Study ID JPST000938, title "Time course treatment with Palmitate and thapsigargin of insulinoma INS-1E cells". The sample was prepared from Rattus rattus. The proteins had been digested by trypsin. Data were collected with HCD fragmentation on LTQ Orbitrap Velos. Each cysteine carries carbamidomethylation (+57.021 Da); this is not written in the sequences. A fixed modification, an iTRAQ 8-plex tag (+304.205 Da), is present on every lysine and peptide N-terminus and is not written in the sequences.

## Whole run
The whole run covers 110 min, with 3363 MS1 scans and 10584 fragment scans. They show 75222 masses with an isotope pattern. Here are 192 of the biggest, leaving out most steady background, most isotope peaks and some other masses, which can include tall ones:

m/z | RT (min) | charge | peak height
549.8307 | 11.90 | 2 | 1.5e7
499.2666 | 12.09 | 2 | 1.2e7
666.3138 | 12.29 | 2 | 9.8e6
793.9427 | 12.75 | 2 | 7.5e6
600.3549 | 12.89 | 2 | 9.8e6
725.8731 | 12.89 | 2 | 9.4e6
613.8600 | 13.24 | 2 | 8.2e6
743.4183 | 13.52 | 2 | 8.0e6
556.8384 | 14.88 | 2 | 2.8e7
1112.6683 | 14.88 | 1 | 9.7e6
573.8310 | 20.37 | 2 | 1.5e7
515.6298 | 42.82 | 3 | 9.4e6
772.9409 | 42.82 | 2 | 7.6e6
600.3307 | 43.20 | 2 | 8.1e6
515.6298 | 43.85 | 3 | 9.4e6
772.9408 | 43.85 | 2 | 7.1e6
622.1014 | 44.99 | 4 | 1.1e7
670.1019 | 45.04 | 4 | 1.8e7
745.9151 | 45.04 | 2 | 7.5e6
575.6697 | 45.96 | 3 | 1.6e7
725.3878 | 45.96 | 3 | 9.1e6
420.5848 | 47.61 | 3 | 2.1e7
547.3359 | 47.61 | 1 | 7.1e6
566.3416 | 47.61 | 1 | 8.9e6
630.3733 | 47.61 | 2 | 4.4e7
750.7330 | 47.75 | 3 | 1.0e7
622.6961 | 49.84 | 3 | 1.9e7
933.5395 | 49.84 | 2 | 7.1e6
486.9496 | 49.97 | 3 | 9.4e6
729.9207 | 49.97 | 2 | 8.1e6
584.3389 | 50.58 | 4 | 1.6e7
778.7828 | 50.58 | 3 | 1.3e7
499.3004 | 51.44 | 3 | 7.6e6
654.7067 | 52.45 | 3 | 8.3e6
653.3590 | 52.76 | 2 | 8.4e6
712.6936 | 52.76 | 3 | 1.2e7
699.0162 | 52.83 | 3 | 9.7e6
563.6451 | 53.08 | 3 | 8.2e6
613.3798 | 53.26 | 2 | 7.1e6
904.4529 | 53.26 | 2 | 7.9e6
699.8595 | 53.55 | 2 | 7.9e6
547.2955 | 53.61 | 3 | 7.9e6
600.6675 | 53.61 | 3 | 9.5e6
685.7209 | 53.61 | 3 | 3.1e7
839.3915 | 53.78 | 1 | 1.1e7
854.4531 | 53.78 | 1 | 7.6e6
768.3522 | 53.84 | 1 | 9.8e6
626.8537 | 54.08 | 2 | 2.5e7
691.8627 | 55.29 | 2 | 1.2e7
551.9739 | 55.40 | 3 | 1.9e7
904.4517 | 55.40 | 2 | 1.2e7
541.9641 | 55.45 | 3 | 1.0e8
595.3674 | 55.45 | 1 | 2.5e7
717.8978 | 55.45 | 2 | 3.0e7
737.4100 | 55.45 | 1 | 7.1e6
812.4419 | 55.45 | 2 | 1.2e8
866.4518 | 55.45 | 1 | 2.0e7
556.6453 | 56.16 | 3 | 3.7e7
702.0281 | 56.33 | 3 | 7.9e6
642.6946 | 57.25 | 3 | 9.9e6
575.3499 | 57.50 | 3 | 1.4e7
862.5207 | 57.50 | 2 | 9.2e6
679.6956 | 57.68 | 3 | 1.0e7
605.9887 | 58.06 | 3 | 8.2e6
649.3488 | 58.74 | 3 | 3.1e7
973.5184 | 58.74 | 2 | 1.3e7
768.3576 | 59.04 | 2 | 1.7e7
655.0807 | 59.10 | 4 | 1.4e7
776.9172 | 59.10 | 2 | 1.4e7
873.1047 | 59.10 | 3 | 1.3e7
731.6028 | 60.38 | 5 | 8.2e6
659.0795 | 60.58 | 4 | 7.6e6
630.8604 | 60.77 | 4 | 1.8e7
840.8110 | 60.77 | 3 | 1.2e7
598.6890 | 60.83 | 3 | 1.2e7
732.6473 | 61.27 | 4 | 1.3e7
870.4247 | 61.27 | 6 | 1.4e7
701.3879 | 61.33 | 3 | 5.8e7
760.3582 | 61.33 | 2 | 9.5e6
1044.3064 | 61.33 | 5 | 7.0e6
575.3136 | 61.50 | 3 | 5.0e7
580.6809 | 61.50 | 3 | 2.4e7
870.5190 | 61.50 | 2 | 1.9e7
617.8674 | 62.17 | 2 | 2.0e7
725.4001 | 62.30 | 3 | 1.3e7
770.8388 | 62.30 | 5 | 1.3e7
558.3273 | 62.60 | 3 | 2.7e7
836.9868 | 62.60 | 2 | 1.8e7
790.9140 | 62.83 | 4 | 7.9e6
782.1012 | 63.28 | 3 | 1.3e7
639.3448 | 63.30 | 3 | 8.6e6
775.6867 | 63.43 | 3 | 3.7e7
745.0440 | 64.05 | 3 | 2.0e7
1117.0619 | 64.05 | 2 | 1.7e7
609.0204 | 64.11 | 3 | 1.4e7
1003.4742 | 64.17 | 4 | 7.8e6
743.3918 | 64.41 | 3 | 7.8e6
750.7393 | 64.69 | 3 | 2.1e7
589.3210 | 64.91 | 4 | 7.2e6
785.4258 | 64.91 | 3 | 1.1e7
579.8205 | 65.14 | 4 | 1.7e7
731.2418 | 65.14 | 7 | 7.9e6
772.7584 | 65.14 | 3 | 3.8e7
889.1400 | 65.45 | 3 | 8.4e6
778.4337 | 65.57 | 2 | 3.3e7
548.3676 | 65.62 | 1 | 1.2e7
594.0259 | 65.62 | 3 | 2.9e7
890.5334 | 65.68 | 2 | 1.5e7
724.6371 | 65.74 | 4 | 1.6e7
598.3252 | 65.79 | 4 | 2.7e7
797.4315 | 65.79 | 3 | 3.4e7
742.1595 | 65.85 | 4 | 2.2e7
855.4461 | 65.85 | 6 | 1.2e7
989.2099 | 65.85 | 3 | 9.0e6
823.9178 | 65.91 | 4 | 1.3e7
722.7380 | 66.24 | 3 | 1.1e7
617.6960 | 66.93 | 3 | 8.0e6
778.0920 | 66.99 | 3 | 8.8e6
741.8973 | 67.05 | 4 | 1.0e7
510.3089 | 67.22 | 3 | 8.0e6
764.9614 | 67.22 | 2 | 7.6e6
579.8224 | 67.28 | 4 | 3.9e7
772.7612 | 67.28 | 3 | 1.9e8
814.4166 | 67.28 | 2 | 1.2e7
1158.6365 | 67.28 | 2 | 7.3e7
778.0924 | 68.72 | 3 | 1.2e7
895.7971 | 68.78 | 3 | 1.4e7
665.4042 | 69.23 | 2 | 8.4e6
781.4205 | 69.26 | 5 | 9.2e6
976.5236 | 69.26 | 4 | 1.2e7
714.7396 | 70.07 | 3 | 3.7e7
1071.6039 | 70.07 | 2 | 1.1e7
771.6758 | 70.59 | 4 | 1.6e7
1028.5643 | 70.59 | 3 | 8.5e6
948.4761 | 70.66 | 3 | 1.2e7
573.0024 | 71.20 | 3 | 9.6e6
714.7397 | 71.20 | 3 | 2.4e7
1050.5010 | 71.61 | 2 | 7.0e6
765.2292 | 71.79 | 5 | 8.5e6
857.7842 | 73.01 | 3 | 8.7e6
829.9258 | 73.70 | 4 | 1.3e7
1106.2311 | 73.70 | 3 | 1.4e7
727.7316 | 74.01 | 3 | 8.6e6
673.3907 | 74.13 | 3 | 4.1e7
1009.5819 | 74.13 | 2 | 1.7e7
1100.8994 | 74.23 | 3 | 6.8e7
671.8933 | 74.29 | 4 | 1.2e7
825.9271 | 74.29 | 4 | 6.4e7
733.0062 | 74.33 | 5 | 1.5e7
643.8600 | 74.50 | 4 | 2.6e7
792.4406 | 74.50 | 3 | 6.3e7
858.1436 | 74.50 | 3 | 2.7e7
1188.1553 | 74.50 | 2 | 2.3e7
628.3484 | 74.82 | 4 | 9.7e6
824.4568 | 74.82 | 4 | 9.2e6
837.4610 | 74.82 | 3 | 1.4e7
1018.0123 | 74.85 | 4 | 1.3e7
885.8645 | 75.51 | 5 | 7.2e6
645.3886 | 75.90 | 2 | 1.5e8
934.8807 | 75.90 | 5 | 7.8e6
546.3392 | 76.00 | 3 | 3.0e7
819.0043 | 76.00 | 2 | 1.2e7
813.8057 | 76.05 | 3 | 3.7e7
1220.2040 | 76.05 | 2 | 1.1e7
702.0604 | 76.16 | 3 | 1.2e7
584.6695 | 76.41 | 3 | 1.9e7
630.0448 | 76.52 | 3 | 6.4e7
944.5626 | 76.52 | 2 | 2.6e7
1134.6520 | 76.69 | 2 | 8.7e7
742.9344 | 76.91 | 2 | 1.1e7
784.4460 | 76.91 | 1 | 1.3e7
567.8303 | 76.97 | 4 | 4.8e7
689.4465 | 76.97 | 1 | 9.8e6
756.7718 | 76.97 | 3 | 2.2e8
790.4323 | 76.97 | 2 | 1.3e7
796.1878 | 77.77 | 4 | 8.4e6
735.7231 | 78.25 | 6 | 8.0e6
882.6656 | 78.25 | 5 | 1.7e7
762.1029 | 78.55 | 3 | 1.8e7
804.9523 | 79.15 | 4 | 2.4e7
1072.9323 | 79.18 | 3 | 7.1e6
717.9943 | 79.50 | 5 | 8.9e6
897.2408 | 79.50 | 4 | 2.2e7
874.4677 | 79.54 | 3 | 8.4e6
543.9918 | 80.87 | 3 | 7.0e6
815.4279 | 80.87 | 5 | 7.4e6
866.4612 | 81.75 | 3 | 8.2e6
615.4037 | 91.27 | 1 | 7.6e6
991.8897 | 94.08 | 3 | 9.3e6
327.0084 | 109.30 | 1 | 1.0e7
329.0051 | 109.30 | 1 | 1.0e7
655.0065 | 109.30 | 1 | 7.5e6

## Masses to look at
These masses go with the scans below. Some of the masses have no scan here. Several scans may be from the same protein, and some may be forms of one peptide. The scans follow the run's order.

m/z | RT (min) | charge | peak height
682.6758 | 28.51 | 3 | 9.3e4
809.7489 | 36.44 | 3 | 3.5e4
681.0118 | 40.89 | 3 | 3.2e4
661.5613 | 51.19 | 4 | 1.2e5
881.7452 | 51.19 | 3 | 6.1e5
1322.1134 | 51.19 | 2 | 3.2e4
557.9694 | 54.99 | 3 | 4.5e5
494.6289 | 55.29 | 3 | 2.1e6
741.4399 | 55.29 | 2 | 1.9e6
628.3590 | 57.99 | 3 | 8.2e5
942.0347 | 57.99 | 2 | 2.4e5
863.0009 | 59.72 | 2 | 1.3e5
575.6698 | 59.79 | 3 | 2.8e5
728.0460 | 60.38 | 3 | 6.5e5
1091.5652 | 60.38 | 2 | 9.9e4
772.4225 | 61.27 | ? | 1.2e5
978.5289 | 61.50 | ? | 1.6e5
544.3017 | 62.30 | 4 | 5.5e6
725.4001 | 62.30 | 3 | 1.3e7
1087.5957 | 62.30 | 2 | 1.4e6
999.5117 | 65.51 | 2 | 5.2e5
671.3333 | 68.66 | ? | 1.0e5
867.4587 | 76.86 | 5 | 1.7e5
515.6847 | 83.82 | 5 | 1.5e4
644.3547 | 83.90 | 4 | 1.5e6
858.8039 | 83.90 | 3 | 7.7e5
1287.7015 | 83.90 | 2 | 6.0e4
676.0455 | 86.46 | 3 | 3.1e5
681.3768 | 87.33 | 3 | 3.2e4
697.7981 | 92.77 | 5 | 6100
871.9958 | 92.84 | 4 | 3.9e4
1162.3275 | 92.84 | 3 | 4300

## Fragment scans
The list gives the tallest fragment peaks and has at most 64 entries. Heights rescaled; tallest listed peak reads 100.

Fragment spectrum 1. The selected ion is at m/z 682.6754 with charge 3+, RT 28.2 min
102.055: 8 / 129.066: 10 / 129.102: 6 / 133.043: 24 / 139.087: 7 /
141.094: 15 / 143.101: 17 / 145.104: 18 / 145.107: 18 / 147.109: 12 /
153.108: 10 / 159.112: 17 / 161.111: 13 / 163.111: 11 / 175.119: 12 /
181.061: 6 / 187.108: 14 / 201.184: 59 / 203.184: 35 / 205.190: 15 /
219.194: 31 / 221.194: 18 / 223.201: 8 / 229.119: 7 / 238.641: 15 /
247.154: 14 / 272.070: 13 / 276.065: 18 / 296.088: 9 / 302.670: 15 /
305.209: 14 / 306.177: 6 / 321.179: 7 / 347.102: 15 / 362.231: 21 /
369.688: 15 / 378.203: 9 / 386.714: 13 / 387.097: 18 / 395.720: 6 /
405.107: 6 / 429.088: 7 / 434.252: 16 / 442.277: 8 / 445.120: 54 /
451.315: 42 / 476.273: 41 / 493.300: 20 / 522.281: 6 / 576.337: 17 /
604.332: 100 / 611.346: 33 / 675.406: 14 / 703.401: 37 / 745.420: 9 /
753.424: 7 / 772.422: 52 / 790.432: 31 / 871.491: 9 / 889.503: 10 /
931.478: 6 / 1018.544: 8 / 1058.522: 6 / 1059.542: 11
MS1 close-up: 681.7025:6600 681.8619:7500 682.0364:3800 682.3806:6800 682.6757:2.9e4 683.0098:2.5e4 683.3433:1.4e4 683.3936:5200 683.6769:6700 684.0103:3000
Top hit: GNQVSVECDAACK [near certain]
Source protein: Nuclear transcription factor, X-box binding-like 1 (Nfxl1, F1LNF3, Rattus norvegicus)
Peaks accounted for: 102.055: Imm-E, 133.043: Imm-C(cam), 305.209: intact tag, 306.177: y2++, 347.102: int CDA, 362.231: b1, 387.097: int ECD-H2O, 405.107: int ECD, 451.315: y1, 476.273: b2, 576.337: a3, 604.332: b3, 611.346: y2, 675.406: a4, 703.401: b4, 753.424: y4, 772.422: b5-H2O, 790.432: b5, 871.491: b6-H2O, 889.503: b6, 1018.544: b7

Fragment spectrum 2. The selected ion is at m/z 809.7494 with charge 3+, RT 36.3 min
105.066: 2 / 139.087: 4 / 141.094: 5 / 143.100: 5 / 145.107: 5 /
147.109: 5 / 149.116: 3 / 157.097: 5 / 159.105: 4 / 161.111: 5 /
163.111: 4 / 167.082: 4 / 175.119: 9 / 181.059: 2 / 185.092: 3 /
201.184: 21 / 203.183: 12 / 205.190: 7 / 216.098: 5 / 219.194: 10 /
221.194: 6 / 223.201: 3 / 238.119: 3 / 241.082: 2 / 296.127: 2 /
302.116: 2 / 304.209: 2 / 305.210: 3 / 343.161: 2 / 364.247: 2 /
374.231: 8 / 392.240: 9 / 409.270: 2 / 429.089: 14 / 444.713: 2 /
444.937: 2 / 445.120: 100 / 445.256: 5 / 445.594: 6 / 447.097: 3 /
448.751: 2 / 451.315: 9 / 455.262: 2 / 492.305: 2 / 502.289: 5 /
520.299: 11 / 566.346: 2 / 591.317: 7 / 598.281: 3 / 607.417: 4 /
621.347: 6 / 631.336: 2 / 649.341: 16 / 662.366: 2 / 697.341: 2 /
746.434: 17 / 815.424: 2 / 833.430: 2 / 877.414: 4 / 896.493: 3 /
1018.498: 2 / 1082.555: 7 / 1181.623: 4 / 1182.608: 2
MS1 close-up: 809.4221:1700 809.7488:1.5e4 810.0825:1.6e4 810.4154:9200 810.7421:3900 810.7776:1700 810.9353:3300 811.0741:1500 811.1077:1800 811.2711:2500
Top hit: SQEPSAGGLDVGECEKR [near certain]
Source protein: CDKN1A interacting zinc finger protein 1 (Ciz1, F1LV60, Rattus norvegicus)
Peaks accounted for: 175.119: y1, 216.098: int SAG, 304.209: y2++, 305.210: intact tag, 343.161: int GGLD, 364.247: a1, 392.240: b1, 448.751: y4++, 492.305: a2, 502.289: b2-H2O, 520.299: b2, 591.317: y7++, 607.417: y2, 621.347: a3, 631.336: b3-H2O, 649.341: b3, 815.424: b5-H2O, 833.430: b5, 896.493: y4, 1018.498: b8, 1082.555: y6, 1181.623: y7, 1182.608: y7 M+1

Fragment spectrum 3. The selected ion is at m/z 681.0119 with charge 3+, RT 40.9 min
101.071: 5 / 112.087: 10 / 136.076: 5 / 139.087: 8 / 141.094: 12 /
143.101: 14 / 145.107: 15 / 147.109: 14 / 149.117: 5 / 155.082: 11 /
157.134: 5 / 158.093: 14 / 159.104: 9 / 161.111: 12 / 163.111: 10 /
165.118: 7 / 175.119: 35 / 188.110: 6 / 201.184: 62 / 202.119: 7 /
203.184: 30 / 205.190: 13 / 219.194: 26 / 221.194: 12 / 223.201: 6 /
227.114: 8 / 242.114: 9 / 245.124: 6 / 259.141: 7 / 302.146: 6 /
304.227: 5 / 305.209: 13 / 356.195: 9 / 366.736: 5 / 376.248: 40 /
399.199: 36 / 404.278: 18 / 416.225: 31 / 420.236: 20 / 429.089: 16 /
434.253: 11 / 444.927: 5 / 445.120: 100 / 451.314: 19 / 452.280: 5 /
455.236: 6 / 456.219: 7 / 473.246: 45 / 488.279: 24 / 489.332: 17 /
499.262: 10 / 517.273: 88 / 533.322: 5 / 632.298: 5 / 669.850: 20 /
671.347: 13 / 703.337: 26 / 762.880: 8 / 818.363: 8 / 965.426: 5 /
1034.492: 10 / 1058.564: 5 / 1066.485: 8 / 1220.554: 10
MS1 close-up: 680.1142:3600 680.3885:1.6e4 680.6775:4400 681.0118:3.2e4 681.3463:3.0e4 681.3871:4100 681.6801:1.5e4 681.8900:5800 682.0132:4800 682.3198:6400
Top hit: ALSRQDTFDADTPGSR [near certain]
Source protein: Voltage-dependent L-type calcium channel subunit beta-1 (Cacnb1, P54283, Rattus norvegicus)
Peaks accounted for: 101.071: Imm-Q, 112.087: Imm-R-NH3, 158.093: y1-NH3, 175.119: y1, 242.114: int PGS, 245.124: y2-NH3, 259.141: y5++, 302.146: y3-NH3, 305.209: intact tag, 366.736: b4++, 376.248: b1, 399.199: y4-NH3, 416.225: y4, 488.279: b6++, 489.332: b2, 499.262: y5-H2O, 517.273: y5, 632.298: y6, 669.850: b9++, 703.337: y7, 762.880: b11++, 818.363: y8, 965.426: y9, 1066.485: y10

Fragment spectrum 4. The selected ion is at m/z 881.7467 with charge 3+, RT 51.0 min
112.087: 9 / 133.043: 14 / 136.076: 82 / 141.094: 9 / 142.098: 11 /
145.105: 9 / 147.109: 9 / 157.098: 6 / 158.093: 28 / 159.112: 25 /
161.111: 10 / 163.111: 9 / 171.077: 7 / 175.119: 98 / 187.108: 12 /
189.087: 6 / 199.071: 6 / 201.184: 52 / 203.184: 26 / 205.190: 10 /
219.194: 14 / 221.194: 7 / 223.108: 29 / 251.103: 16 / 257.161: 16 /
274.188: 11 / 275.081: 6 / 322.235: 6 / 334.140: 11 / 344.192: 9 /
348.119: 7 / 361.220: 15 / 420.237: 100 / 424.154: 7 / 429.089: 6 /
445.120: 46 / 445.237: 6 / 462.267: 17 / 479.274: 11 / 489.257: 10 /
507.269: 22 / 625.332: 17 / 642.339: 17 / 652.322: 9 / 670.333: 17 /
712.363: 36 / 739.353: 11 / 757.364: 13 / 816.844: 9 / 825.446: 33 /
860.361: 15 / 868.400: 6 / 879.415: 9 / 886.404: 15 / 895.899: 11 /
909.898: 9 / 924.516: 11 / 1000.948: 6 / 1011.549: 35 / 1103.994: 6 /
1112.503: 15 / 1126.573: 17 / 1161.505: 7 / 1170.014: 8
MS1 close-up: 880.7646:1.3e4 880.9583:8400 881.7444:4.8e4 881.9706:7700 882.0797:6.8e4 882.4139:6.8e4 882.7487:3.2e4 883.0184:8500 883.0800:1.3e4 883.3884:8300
Top hit: DSYSECNSNRDSVLSYTSVR [near certain]
Source protein: Phosphatidylinositol 3,4,5-trisphosphate-dependent Rac exchanger 1 protein (Prex1, A0A8I6GLR6, Rattus norvegicus)
Peaks accounted for: 112.087: Imm-R-NH3, 133.043: Imm-C(cam), 136.076: Imm-Y, 158.093: y1-NH3, 159.112: int SV-CO, 171.077: int TS-H2O, 175.119: y1, 187.108: int SV, 189.087: int TS, 223.108: int SY-CO, 251.103: int SY, 257.161: y2-NH3, 274.188: y2, 275.081: int CN, 344.192: y3-NH3, 361.220: y3, 420.237: b1, 445.237: y4-NH3, 462.267: y4, 479.274: a2, 489.257: b2-H2O, 507.269: b2, 625.332: y5, 642.339: a3, 652.322: b3-H2O, 670.333: b3, 712.363: y6, 739.353: b4-H2O, 757.364: b4, 816.844: b11++, 825.446: y7, 860.361: b12++, 868.400: b5-H2O, 879.415: y15++, 886.404: b5, 909.898: b13++, 924.516: y8, 1000.948: b15-H2O++, 1011.549: y9, 1103.994: y19-NH3++, 1112.503: y19++, 1126.573: y10

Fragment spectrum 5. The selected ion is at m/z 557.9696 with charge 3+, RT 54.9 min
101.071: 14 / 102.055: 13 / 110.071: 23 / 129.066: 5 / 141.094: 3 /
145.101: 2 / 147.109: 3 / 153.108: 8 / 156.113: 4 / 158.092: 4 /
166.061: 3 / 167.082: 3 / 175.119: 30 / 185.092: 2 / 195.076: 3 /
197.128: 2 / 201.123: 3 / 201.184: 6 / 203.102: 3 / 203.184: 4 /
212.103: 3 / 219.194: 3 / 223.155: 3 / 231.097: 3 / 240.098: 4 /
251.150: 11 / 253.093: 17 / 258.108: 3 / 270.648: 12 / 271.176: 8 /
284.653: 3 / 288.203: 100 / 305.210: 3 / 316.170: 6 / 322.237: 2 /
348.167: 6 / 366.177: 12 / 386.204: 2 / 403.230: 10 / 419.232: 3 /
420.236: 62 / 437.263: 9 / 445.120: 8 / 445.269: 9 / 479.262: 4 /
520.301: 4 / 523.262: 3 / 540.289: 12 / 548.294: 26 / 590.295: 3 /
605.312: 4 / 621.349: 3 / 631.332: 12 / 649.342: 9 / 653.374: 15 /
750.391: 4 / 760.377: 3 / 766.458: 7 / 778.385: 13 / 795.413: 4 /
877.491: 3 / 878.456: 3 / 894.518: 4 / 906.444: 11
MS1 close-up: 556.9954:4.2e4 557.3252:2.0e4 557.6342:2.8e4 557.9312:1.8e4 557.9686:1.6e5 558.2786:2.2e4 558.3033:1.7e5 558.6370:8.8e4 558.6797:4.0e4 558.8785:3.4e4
Top hit: DQTEQILHDIR [near certain]
Source protein: Trifunctional purine biosynthetic protein adenosine-3 (Gart, A6JLG8, Rattus norvegicus)
Peaks accounted for: 101.071: Imm-Q, 102.055: Imm-E, 110.071: Imm-H, 158.092: y1-NH3, 175.119: y1, 203.102: int TE-CO, 223.155: int LH-CO, 231.097: int TE, 240.098: int EQ-H2O, 251.150: int LH, 253.093: int HD, 258.108: int EQ, 270.648: y4++, 271.176: y2-NH3, 288.203: y2, 305.210: intact tag, 366.177: int LHD, 386.204: y3-NH3, 403.230: y3, 420.236: b1, 479.262: int ILHD, 520.301: a2, 523.262: y4-NH3, 540.289: y4, 548.294: b2, 621.349: a3, 631.332: b3-H2O, 649.342: b3, 653.374: y5, 750.391: a4, 760.377: b4-H2O, 766.458: y6, 778.385: b4, 877.491: y7-NH3, 878.456: a5, 894.518: y7, 906.444: b5

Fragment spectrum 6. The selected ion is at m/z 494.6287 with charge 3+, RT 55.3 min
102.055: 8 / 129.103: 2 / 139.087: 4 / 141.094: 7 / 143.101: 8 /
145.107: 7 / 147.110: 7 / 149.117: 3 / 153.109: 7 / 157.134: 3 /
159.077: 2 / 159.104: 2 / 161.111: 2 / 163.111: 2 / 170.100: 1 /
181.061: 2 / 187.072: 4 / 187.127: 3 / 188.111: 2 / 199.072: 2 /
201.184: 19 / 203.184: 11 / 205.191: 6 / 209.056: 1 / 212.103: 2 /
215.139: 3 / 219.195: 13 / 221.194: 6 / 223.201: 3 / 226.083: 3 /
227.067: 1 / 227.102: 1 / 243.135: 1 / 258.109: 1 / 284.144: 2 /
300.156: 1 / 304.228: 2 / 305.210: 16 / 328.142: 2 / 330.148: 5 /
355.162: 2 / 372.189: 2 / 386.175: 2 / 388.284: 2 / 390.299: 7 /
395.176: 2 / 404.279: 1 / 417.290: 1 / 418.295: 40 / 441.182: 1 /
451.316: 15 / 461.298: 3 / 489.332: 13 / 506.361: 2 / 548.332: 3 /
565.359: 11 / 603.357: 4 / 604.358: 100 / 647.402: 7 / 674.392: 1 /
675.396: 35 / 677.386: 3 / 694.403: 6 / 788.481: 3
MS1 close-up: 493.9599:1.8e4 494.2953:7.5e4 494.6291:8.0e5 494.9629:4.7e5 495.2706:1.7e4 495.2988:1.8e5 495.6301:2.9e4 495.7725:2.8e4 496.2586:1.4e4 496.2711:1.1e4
Top hit: IADAIENK [near certain]
Source protein: G protein nucleolar 3 like (Gnl3l, D3ZMZ9, Rattus norvegicus)
Peaks accounted for: 102.055: Imm-E, 159.077: int AD-CO, 187.072: int AD, 215.139: int IE-CO, 243.135: int IE, 258.109: int ADA, 300.156: int DAI, 305.210: intact tag, 390.299: a1, 418.295: b1, 451.316: y1, 489.332: b2, 548.332: y2-NH3, 565.359: y2, 604.358: b3, 647.402: a4, 675.396: b4, 694.403: y3, 788.481: b5

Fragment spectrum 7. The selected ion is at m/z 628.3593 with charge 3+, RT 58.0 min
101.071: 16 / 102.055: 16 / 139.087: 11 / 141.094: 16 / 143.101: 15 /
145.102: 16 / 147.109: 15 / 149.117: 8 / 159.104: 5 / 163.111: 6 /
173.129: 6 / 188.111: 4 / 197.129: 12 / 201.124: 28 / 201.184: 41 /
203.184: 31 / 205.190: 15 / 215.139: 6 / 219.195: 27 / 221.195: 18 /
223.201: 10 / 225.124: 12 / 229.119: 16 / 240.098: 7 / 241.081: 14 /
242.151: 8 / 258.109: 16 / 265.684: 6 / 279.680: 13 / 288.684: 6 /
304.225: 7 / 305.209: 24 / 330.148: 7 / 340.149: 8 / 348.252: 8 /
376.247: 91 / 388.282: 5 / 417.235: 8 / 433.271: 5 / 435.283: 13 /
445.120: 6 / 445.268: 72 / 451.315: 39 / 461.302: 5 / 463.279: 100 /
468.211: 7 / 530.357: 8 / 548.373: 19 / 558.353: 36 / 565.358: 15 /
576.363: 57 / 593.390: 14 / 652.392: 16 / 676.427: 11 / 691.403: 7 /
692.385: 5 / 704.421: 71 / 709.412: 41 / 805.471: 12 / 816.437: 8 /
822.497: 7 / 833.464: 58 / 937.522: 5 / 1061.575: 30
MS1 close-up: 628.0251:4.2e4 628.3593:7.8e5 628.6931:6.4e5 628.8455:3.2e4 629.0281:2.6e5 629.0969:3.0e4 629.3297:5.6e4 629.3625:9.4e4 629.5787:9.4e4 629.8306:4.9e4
Top hit: ASLQELDLGSNK [near certain]
Source protein: Ribonuclease inhibitor (Rnh1, P29315, Rattus norvegicus)
Peaks accounted for: 101.071: Imm-Q, 102.055: Imm-E, 173.129: int SL-CO, 201.124: int SL, 229.119: int LD, 240.098: int QE-H2O, 242.151: int LQ, 258.109: int QE, 305.209: intact tag, 348.252: a1, 376.247: b1, 435.283: a2, 445.268: b2-H2O, 451.315: y1, 463.279: b2, 548.373: a3, 558.353: b3-H2O, 565.358: y2, 576.363: b3, 652.392: y3, 676.427: a4, 691.403: y4-H2O, 692.385: y4-NH3, 704.421: b4, 709.412: y4, 805.471: y5-NH3, 816.437: b5-NH3, 822.497: y5, 833.464: b5, 937.522: y6, 1061.575: b7

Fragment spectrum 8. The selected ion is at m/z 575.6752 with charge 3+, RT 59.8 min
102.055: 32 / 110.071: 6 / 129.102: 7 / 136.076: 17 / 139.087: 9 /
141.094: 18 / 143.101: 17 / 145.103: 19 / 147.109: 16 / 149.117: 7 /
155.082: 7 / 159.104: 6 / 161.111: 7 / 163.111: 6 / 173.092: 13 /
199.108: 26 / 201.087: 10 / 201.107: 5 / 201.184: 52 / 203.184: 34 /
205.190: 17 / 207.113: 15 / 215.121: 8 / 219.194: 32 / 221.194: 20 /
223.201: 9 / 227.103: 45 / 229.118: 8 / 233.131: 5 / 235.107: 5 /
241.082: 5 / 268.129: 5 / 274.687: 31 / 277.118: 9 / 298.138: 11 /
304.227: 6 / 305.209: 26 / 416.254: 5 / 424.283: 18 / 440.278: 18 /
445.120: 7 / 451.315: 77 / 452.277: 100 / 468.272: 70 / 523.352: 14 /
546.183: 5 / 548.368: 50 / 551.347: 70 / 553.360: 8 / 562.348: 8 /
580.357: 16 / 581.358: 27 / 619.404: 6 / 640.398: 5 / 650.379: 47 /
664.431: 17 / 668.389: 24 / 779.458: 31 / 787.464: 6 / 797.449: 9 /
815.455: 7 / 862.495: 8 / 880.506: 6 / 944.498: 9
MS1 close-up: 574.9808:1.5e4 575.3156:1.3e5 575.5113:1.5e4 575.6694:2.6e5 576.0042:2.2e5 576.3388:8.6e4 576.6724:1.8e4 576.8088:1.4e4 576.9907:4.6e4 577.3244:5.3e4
Top hit: FVIDTPEAPK [very likely]
Source protein: E3 ubiquitin-protein ligase listerin (Ltn1, F1M9Q3, Rattus norvegicus)
Peaks accounted for: 102.055: Imm-E, 274.687: y2++, 298.138: int PEA, 305.209: intact tag, 424.283: a1, 451.315: y1, 452.277: b1, 523.352: a2, 548.368: y2, 551.347: b2, 619.404: y3, 664.431: b3, 779.458: b4, 862.495: b5-H2O, 880.506: b5

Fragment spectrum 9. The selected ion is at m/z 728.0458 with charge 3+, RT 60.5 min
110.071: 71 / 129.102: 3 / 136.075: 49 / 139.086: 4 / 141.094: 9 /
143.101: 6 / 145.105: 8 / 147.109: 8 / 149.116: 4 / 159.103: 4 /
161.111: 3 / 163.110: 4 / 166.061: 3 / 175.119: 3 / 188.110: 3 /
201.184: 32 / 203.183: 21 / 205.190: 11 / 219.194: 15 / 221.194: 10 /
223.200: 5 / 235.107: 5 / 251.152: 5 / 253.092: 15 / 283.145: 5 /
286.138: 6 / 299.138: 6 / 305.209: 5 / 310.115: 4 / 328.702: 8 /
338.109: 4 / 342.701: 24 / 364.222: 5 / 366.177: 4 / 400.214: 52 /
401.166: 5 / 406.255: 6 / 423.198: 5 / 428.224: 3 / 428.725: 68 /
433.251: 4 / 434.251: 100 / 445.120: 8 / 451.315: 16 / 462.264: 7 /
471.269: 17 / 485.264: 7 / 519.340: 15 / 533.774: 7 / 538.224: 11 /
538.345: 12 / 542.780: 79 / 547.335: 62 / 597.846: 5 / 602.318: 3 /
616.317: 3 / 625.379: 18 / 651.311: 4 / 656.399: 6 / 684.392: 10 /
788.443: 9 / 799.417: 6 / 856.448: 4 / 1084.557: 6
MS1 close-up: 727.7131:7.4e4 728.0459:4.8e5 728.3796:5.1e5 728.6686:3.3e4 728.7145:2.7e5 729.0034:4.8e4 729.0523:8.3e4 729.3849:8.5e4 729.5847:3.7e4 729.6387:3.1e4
Top hit: EIHDGLDFYYSSK [near certain]
Source protein: 60S ribosomal export protein NMD3 (Nmd3, F6PUQ7, Rattus norvegicus)
Peaks accounted for: 110.071: Imm-H, 136.075: Imm-Y, 251.152: int IH, 253.092: int HD, 286.138: int DGL, 305.209: intact tag, 310.115: int HDG, 342.701: b3++, 366.177: int IHD, 400.214: b4++, 401.166: int DGLD, 406.255: a1, 423.198: int IHDG, 428.725: b5++, 434.251: b1, 451.315: y1, 485.264: b6++, 519.340: a2, 533.774: b7-H2O++, 538.345: y2, 542.780: b7++, 547.335: b2, 616.317: b8++, 625.379: y3, 656.399: a3, 684.392: b3, 788.443: y4, 799.417: b4, 856.448: b5, 1084.557: b7

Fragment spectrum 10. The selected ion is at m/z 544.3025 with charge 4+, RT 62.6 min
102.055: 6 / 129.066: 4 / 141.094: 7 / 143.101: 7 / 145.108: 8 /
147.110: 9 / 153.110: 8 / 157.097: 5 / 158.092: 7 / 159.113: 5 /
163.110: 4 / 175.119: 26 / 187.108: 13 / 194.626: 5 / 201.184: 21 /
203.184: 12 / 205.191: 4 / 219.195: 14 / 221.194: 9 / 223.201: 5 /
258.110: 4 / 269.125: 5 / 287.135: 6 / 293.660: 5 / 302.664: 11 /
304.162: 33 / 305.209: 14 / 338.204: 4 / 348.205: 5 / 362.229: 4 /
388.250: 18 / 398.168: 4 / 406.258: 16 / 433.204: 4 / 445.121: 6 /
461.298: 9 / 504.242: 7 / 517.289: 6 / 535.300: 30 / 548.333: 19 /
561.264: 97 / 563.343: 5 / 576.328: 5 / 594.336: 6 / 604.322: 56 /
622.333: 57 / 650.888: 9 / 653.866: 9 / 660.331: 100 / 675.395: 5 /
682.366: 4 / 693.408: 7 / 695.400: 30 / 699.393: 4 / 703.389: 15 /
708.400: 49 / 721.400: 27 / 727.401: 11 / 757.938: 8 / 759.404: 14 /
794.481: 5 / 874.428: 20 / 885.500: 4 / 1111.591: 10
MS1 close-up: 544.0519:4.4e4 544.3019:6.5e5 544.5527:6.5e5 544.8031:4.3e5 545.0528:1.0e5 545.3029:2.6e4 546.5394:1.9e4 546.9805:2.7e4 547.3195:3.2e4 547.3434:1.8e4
Top hit: TESVFKDVVGAEER [near certain]
Source protein: NADH:ubiquinone oxidoreductase subunit V3 (Ndufv3, G3V644, Rattus norvegicus)
Peaks accounted for: 102.055: Imm-E, 129.066: int GA, 157.097: int VG, 158.092: y1-NH3, 159.113: int SV-CO, 175.119: y1, 187.108: int SV, 258.110: int GAE, 287.135: y2-NH3, 304.162: y2, 305.209: intact tag, 406.258: b1, 433.204: y3, 504.242: y4, 517.289: b2-H2O, 535.300: b2, 548.333: int KD, 561.264: y5, 594.336: a3, 604.322: b3-H2O, 622.333: b3, 650.888: b6++, 653.866: y9++, 660.331: y6, 693.408: a4, 695.400: int FKD, 699.393: b7-H2O++, 703.389: b4-H2O, 708.400: b7++, 721.400: b4, 727.401: y10++, 757.938: b8++, 759.404: y7, 794.481: int VFKD, 874.428: y8

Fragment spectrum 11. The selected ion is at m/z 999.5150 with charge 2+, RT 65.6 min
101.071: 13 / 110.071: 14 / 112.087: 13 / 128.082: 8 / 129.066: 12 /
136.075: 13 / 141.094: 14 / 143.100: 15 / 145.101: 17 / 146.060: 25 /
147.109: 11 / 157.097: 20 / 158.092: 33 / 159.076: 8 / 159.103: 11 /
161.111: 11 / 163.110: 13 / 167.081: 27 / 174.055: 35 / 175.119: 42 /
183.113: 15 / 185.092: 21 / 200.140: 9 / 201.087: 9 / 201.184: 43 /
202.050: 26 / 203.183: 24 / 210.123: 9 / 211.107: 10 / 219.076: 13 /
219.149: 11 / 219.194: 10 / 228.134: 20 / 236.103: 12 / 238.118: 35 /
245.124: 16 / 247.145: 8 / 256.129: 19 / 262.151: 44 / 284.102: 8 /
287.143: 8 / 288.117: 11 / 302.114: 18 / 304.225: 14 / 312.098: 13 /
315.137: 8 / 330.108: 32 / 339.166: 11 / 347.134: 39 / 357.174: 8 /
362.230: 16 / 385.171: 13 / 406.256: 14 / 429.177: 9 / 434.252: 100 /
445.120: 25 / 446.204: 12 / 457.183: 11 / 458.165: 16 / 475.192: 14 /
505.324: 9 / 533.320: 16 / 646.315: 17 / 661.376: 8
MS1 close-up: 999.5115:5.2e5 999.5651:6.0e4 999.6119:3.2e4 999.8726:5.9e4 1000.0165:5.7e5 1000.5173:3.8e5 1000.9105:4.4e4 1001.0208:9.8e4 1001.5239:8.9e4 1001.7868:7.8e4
Top hit: unknown

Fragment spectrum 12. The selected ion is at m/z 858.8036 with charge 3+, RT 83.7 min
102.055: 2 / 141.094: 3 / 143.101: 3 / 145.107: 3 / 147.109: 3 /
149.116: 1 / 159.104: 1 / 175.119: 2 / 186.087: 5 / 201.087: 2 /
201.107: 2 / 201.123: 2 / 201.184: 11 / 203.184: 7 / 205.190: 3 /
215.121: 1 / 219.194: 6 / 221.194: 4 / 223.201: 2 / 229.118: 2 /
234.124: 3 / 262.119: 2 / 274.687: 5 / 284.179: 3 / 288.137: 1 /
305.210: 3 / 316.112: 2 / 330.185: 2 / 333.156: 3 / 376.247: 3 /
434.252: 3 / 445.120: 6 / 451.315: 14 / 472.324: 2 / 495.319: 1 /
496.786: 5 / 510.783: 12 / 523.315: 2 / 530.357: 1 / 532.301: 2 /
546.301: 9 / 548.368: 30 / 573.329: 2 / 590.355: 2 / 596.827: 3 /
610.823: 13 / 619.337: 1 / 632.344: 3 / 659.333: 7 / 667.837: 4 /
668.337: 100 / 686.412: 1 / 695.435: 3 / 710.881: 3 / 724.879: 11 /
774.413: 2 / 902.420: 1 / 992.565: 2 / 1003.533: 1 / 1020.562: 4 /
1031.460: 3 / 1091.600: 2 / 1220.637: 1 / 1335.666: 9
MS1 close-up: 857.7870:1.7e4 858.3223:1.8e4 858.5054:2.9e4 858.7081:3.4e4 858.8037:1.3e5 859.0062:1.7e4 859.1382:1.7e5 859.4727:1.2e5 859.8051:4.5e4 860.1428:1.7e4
Top hit: ERITSEAEDLVANFFPK [near certain]
Source protein: Proteasome activator complex subunit 3 (Psme3, F7EVD4, Rattus norvegicus)
Peaks accounted for: 102.055: Imm-E, 186.087: int AN, 201.087: int EA, 201.123: int DL-CO, 229.118: int DL, 234.124: int NF-CO, 262.119: int NF, 274.687: y2++, 305.210: intact tag, 316.112: int AED, 333.156: int ANF, 434.252: b1, 451.315: y1, 510.783: b6++, 530.357: y2-H2O, 546.301: b7++, 548.368: y2, 573.329: b2-NH3, 590.355: b2, 610.823: b8++, 659.333: b9-H2O++, 668.337: b9++, 686.412: b3-NH3, 695.435: y3, 724.879: b10++, 774.413: b11++, 992.565: a6, 1003.533: b6-NH3, 1020.562: b6, 1091.600: b7, 1220.637: b8, 1335.666: b9

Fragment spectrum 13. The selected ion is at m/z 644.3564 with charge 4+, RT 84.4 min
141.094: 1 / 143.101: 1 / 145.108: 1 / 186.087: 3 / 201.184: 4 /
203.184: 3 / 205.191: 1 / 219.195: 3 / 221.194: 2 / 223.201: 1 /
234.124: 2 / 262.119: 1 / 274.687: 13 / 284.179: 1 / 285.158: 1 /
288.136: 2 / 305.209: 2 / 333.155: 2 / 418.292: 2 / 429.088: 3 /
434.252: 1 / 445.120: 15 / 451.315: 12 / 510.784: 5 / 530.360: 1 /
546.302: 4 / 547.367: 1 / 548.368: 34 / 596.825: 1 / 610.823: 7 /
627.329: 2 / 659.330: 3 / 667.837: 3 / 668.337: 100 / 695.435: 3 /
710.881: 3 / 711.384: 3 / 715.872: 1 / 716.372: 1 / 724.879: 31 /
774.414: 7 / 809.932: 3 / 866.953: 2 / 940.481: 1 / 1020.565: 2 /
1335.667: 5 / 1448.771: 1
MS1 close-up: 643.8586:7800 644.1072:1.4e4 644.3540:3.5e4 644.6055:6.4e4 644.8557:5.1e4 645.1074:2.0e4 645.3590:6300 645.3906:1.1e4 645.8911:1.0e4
The same neutral mass as scan 12, in a different charge state. Recurring here: scan 12's b9, b9++, b10++, b11++, y1, y2, y2++ and y3.
Top hit: ERITSEAEDLVANFFPK [near certain]
Source protein: Proteasome activator complex subunit 3 (Psme3, F7EVD4, Rattus norvegicus)
Peaks accounted for: 186.087: int AN, 234.124: int NF-CO, 262.119: int NF, 274.687: y2++, 285.158: int VAN, 305.209: intact tag, 333.155: int ANF, 434.252: b1, 451.315: y1, 510.784: b6++, 530.360: y2-H2O, 546.302: b7++, 548.368: y2, 610.823: b8++, 659.330: b9-H2O++, 668.337: b9++, 695.435: y3, 715.872: b10-H2O++, 716.372: b10-NH3++, 724.879: b10++, 774.414: b11++, 809.932: b12++, 866.953: b13++, 940.481: b14++, 1020.565: b6, 1335.667: b9

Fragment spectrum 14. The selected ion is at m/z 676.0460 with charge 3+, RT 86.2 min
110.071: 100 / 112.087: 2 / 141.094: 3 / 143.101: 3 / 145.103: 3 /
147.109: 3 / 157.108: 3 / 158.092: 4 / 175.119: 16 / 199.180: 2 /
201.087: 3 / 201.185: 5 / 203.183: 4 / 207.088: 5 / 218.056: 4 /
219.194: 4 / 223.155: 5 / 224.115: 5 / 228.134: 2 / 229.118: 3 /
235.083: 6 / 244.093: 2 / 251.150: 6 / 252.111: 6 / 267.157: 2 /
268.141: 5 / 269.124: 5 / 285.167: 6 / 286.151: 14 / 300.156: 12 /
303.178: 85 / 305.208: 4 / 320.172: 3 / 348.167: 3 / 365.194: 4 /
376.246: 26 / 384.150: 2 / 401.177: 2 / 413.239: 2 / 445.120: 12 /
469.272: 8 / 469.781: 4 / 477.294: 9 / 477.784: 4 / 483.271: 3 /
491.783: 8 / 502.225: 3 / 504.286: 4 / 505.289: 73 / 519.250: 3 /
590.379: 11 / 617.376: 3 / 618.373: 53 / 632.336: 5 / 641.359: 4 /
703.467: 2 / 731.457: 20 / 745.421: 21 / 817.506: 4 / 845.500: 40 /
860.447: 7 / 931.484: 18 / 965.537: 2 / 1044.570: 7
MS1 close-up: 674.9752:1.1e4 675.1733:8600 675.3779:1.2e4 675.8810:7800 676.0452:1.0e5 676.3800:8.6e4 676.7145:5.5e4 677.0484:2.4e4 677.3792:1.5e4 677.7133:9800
Top hit: AEIINHLADLLTDQR [near certain]
Source protein: Delta-1-pyrroline-5-carboxylate synthase (Aldh18a1, A0A8I6AAN3, Rattus norvegicus)
Peaks accounted for: 110.071: Imm-H, 112.087: Imm-R-NH3, 157.108: y1-H2O, 158.092: y1-NH3, 175.119: y1, 223.155: int HL-CO, 224.115: int NH-CO, 228.134: int IN, 229.118: int DL, 244.093: int DQ, 251.150: int HL, 252.111: int NH, 285.167: y2-H2O, 286.151: y2-NH3, 300.156: int LAD, 303.178: y2, 305.208: intact tag, 365.194: int INH, 376.246: b1, 401.177: y3-NH3, 413.239: int LADL, 477.294: a2, 483.271: b6-NH3++, 491.783: b6++, 502.225: y4-NH3, 505.289: b2, 519.250: y4, 590.379: a3, 618.373: b3, 632.336: y5, 641.359: b9++, 703.467: a4, 731.457: b4, 745.421: y6, 817.506: a5, 845.500: b5, 860.447: y7, 931.484: y8, 965.537: b6-NH3, 1044.570: y9

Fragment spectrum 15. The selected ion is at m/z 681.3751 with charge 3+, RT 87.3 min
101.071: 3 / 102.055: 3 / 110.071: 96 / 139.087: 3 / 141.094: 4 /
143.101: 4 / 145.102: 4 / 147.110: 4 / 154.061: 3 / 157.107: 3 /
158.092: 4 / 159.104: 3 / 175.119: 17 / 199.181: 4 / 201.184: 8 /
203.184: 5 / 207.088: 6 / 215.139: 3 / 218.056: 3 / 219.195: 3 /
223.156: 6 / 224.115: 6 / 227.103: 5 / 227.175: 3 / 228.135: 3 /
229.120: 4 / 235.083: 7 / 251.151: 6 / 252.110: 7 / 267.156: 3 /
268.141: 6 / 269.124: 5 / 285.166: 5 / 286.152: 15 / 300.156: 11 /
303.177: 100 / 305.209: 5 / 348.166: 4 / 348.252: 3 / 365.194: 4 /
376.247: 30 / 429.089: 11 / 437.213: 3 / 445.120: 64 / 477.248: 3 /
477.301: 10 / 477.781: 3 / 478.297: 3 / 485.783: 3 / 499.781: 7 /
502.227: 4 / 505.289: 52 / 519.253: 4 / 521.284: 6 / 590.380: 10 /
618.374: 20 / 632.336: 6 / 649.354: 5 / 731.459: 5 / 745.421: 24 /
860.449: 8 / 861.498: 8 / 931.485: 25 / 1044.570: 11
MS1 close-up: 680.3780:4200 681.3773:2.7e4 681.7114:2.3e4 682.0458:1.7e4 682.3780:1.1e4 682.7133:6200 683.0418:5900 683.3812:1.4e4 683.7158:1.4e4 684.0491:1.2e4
Against scan 14, this peptide measures about 15.99 Da heavier. Shared peaks include that scan's y1, y2, y4, y5, y6, y7, y8 and y9. Shifted by that mass, divided by the ion's charge: that scan's b6++ to 499.781, b9++ to 649.354.
Top hit: AEIINH[Oxidation]LADLLTDQR [toss-up]
Source protein: Delta-1-pyrroline-5-carboxylate synthase (Aldh18a1, A0A8I6AAN3, Rattus norvegicus), if the peptide is right
Peaks accounted for: 101.071: Imm-Q, 102.055: Imm-E, 110.071: Imm-H, 157.107: y1-H2O, 158.092: y1-NH3, 175.119: y1, 199.181: int II-CO, 215.139: int LT, 227.175: int II, 228.135: int IN, 229.120: int DL, 285.166: y2-H2O, 286.152: y2-NH3, 300.156: int LAD, 303.177: y2, 305.209: intact tag, 348.252: a1, 376.247: b1, 477.301: a2, 478.297: a2 M+1, 499.781: b6++, 502.227: y4-NH3, 505.289: b2, 519.253: y4, 590.380: a3, 618.374: b3, 632.336: y5, 649.354: b9++, 731.459: b4, 745.421: y6, 860.449: y7, 931.485: y8, 1044.570: y9

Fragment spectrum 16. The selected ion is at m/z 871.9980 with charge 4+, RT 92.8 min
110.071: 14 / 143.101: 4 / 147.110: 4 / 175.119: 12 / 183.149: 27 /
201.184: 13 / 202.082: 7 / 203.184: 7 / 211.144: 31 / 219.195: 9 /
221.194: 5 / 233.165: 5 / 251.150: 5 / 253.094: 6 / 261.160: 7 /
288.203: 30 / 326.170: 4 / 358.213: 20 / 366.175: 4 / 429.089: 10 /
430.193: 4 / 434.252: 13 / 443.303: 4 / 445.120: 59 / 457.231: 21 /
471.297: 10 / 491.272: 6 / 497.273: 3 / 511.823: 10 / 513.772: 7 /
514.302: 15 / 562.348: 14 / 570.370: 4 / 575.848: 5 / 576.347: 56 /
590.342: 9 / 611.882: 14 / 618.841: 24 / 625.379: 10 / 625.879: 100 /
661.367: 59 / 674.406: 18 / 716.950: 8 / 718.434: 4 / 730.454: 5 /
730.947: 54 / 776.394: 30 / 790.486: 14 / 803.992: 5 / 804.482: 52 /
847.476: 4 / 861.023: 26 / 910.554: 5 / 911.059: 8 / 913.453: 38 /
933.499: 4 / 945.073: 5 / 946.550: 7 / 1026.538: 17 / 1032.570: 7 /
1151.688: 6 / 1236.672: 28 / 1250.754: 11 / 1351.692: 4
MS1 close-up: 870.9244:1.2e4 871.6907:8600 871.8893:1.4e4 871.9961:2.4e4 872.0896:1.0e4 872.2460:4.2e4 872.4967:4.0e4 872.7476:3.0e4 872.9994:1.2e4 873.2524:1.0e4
Top hit: EGVKEVPIFLVSNLDPLLHDFPELR [near certain]
Source protein: Immunity-related GTPase family M protein (Irgm, Q6AYC2, Rattus norvegicus)
Peaks accounted for: 110.071: Imm-H, 175.119: y1, 183.149: int PI-CO, 202.082: int SN, 211.144: int PI, 233.165: int IF-CO, 251.150: int LH, 253.094: int HD, 261.160: int IF, 288.203: y2, 326.170: int EVP, 358.213: int PIF, 366.175: int LHD, 430.193: int SNLD, 434.252: b1, 457.231: y7++, 471.297: int PIFL, 491.272: b2, 497.273: y4-NH3, 511.823: b4++, 513.772: y8++, 514.302: y4, 562.348: a3, 570.370: int PIFLV, 576.347: b5++, 590.342: b3, 618.841: y10++, 625.879: b6++, 661.367: y5, 674.406: b7++, 718.434: int GVKE, 730.947: b8++, 776.394: y6, 804.482: b9++, 861.023: b10++, 910.554: b11++, 911.059: b11++ M+1, 913.453: y7, 945.073: b12-H2O++, 1026.538: y8, 1151.688: b5, 1236.672: y10, 1250.754: b6, 1351.692: y11

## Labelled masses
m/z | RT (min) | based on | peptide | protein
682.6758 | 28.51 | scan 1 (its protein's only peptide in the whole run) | GNQVSVECDAACK | Nfxl1 (rests on one peptide)
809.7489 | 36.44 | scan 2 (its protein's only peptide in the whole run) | SQEPSAGGLDVGECEKR | Ciz1 (rests on one peptide)
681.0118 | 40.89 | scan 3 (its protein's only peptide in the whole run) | ALSRQDTFDADTPGSR | Cacnb1 (rests on one peptide)
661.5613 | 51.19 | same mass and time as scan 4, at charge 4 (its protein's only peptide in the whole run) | DSYSECNSNRDSVLSYTSVR | Prex1 (rests on one peptide)
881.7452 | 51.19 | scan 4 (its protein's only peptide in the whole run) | DSYSECNSNRDSVLSYTSVR | Prex1 (rests on one peptide)
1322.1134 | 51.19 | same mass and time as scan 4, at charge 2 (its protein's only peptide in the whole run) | DSYSECNSNRDSVLSYTSVR | Prex1 (rests on one peptide)
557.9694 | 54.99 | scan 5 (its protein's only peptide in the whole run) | DQTEQILHDIR | Gart (rests on one peptide)
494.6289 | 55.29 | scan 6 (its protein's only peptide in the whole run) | IADAIENK | Gnl3l (rests on one peptide)
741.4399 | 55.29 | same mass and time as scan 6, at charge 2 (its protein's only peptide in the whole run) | IADAIENK | Gnl3l (rests on one peptide)
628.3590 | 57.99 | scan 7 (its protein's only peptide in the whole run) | ASLQELDLGSNK | Rnh1 (rests on one peptide)
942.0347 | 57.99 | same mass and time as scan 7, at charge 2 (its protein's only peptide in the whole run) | ASLQELDLGSNK | Rnh1 (rests on one peptide)
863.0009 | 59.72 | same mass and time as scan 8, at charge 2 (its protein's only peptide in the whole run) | FVIDTPEAPK | Ltn1 (rests on one peptide)
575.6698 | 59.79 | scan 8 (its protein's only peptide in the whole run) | FVIDTPEAPK | Ltn1 (rests on one peptide)
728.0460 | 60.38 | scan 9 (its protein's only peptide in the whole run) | EIHDGLDFYYSSK | Nmd3 (rests on one peptide)
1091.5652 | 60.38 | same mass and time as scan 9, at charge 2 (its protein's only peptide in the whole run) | EIHDGLDFYYSSK | Nmd3 (rests on one peptide)
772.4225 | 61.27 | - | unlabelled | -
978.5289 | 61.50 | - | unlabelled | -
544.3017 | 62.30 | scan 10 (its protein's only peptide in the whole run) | TESVFKDVVGAEER | Ndufv3 (rests on one peptide)
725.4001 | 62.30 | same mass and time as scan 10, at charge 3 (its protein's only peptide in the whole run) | TESVFKDVVGAEER | Ndufv3 (rests on one peptide)
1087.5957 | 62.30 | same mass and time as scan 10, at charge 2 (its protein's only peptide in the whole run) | TESVFKDVVGAEER | Ndufv3 (rests on one peptide)
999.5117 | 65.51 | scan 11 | unlabelled | -
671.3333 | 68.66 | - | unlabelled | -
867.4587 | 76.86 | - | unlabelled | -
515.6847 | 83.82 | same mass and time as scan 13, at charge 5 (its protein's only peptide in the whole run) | ERITSEAEDLVANFFPK | Psme3 (rests on one peptide)
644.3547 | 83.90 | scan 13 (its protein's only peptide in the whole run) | ERITSEAEDLVANFFPK | Psme3 (rests on one peptide)
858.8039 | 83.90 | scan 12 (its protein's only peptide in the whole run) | ERITSEAEDLVANFFPK | Psme3 (rests on one peptide)
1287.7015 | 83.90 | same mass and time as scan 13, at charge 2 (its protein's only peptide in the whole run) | ERITSEAEDLVANFFPK | Psme3 (rests on one peptide)
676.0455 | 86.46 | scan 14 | AEIINHLADLLTDQR | Aldh18a1
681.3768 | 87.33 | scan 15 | AEIINH[Oxidation]LADLLTDQR (uncertain) | Aldh18a1, if the peptide is right
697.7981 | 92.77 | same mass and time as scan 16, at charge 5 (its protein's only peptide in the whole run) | EGVKEVPIFLVSNLDPLLHDFPELR | Irgm (rests on one peptide)
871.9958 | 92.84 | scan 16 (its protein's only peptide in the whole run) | EGVKEVPIFLVSNLDPLLHDFPELR | Irgm (rests on one peptide)
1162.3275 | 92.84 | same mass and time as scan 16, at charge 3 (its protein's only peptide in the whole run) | EGVKEVPIFLVSNLDPLLHDFPELR | Irgm (rests on one peptide)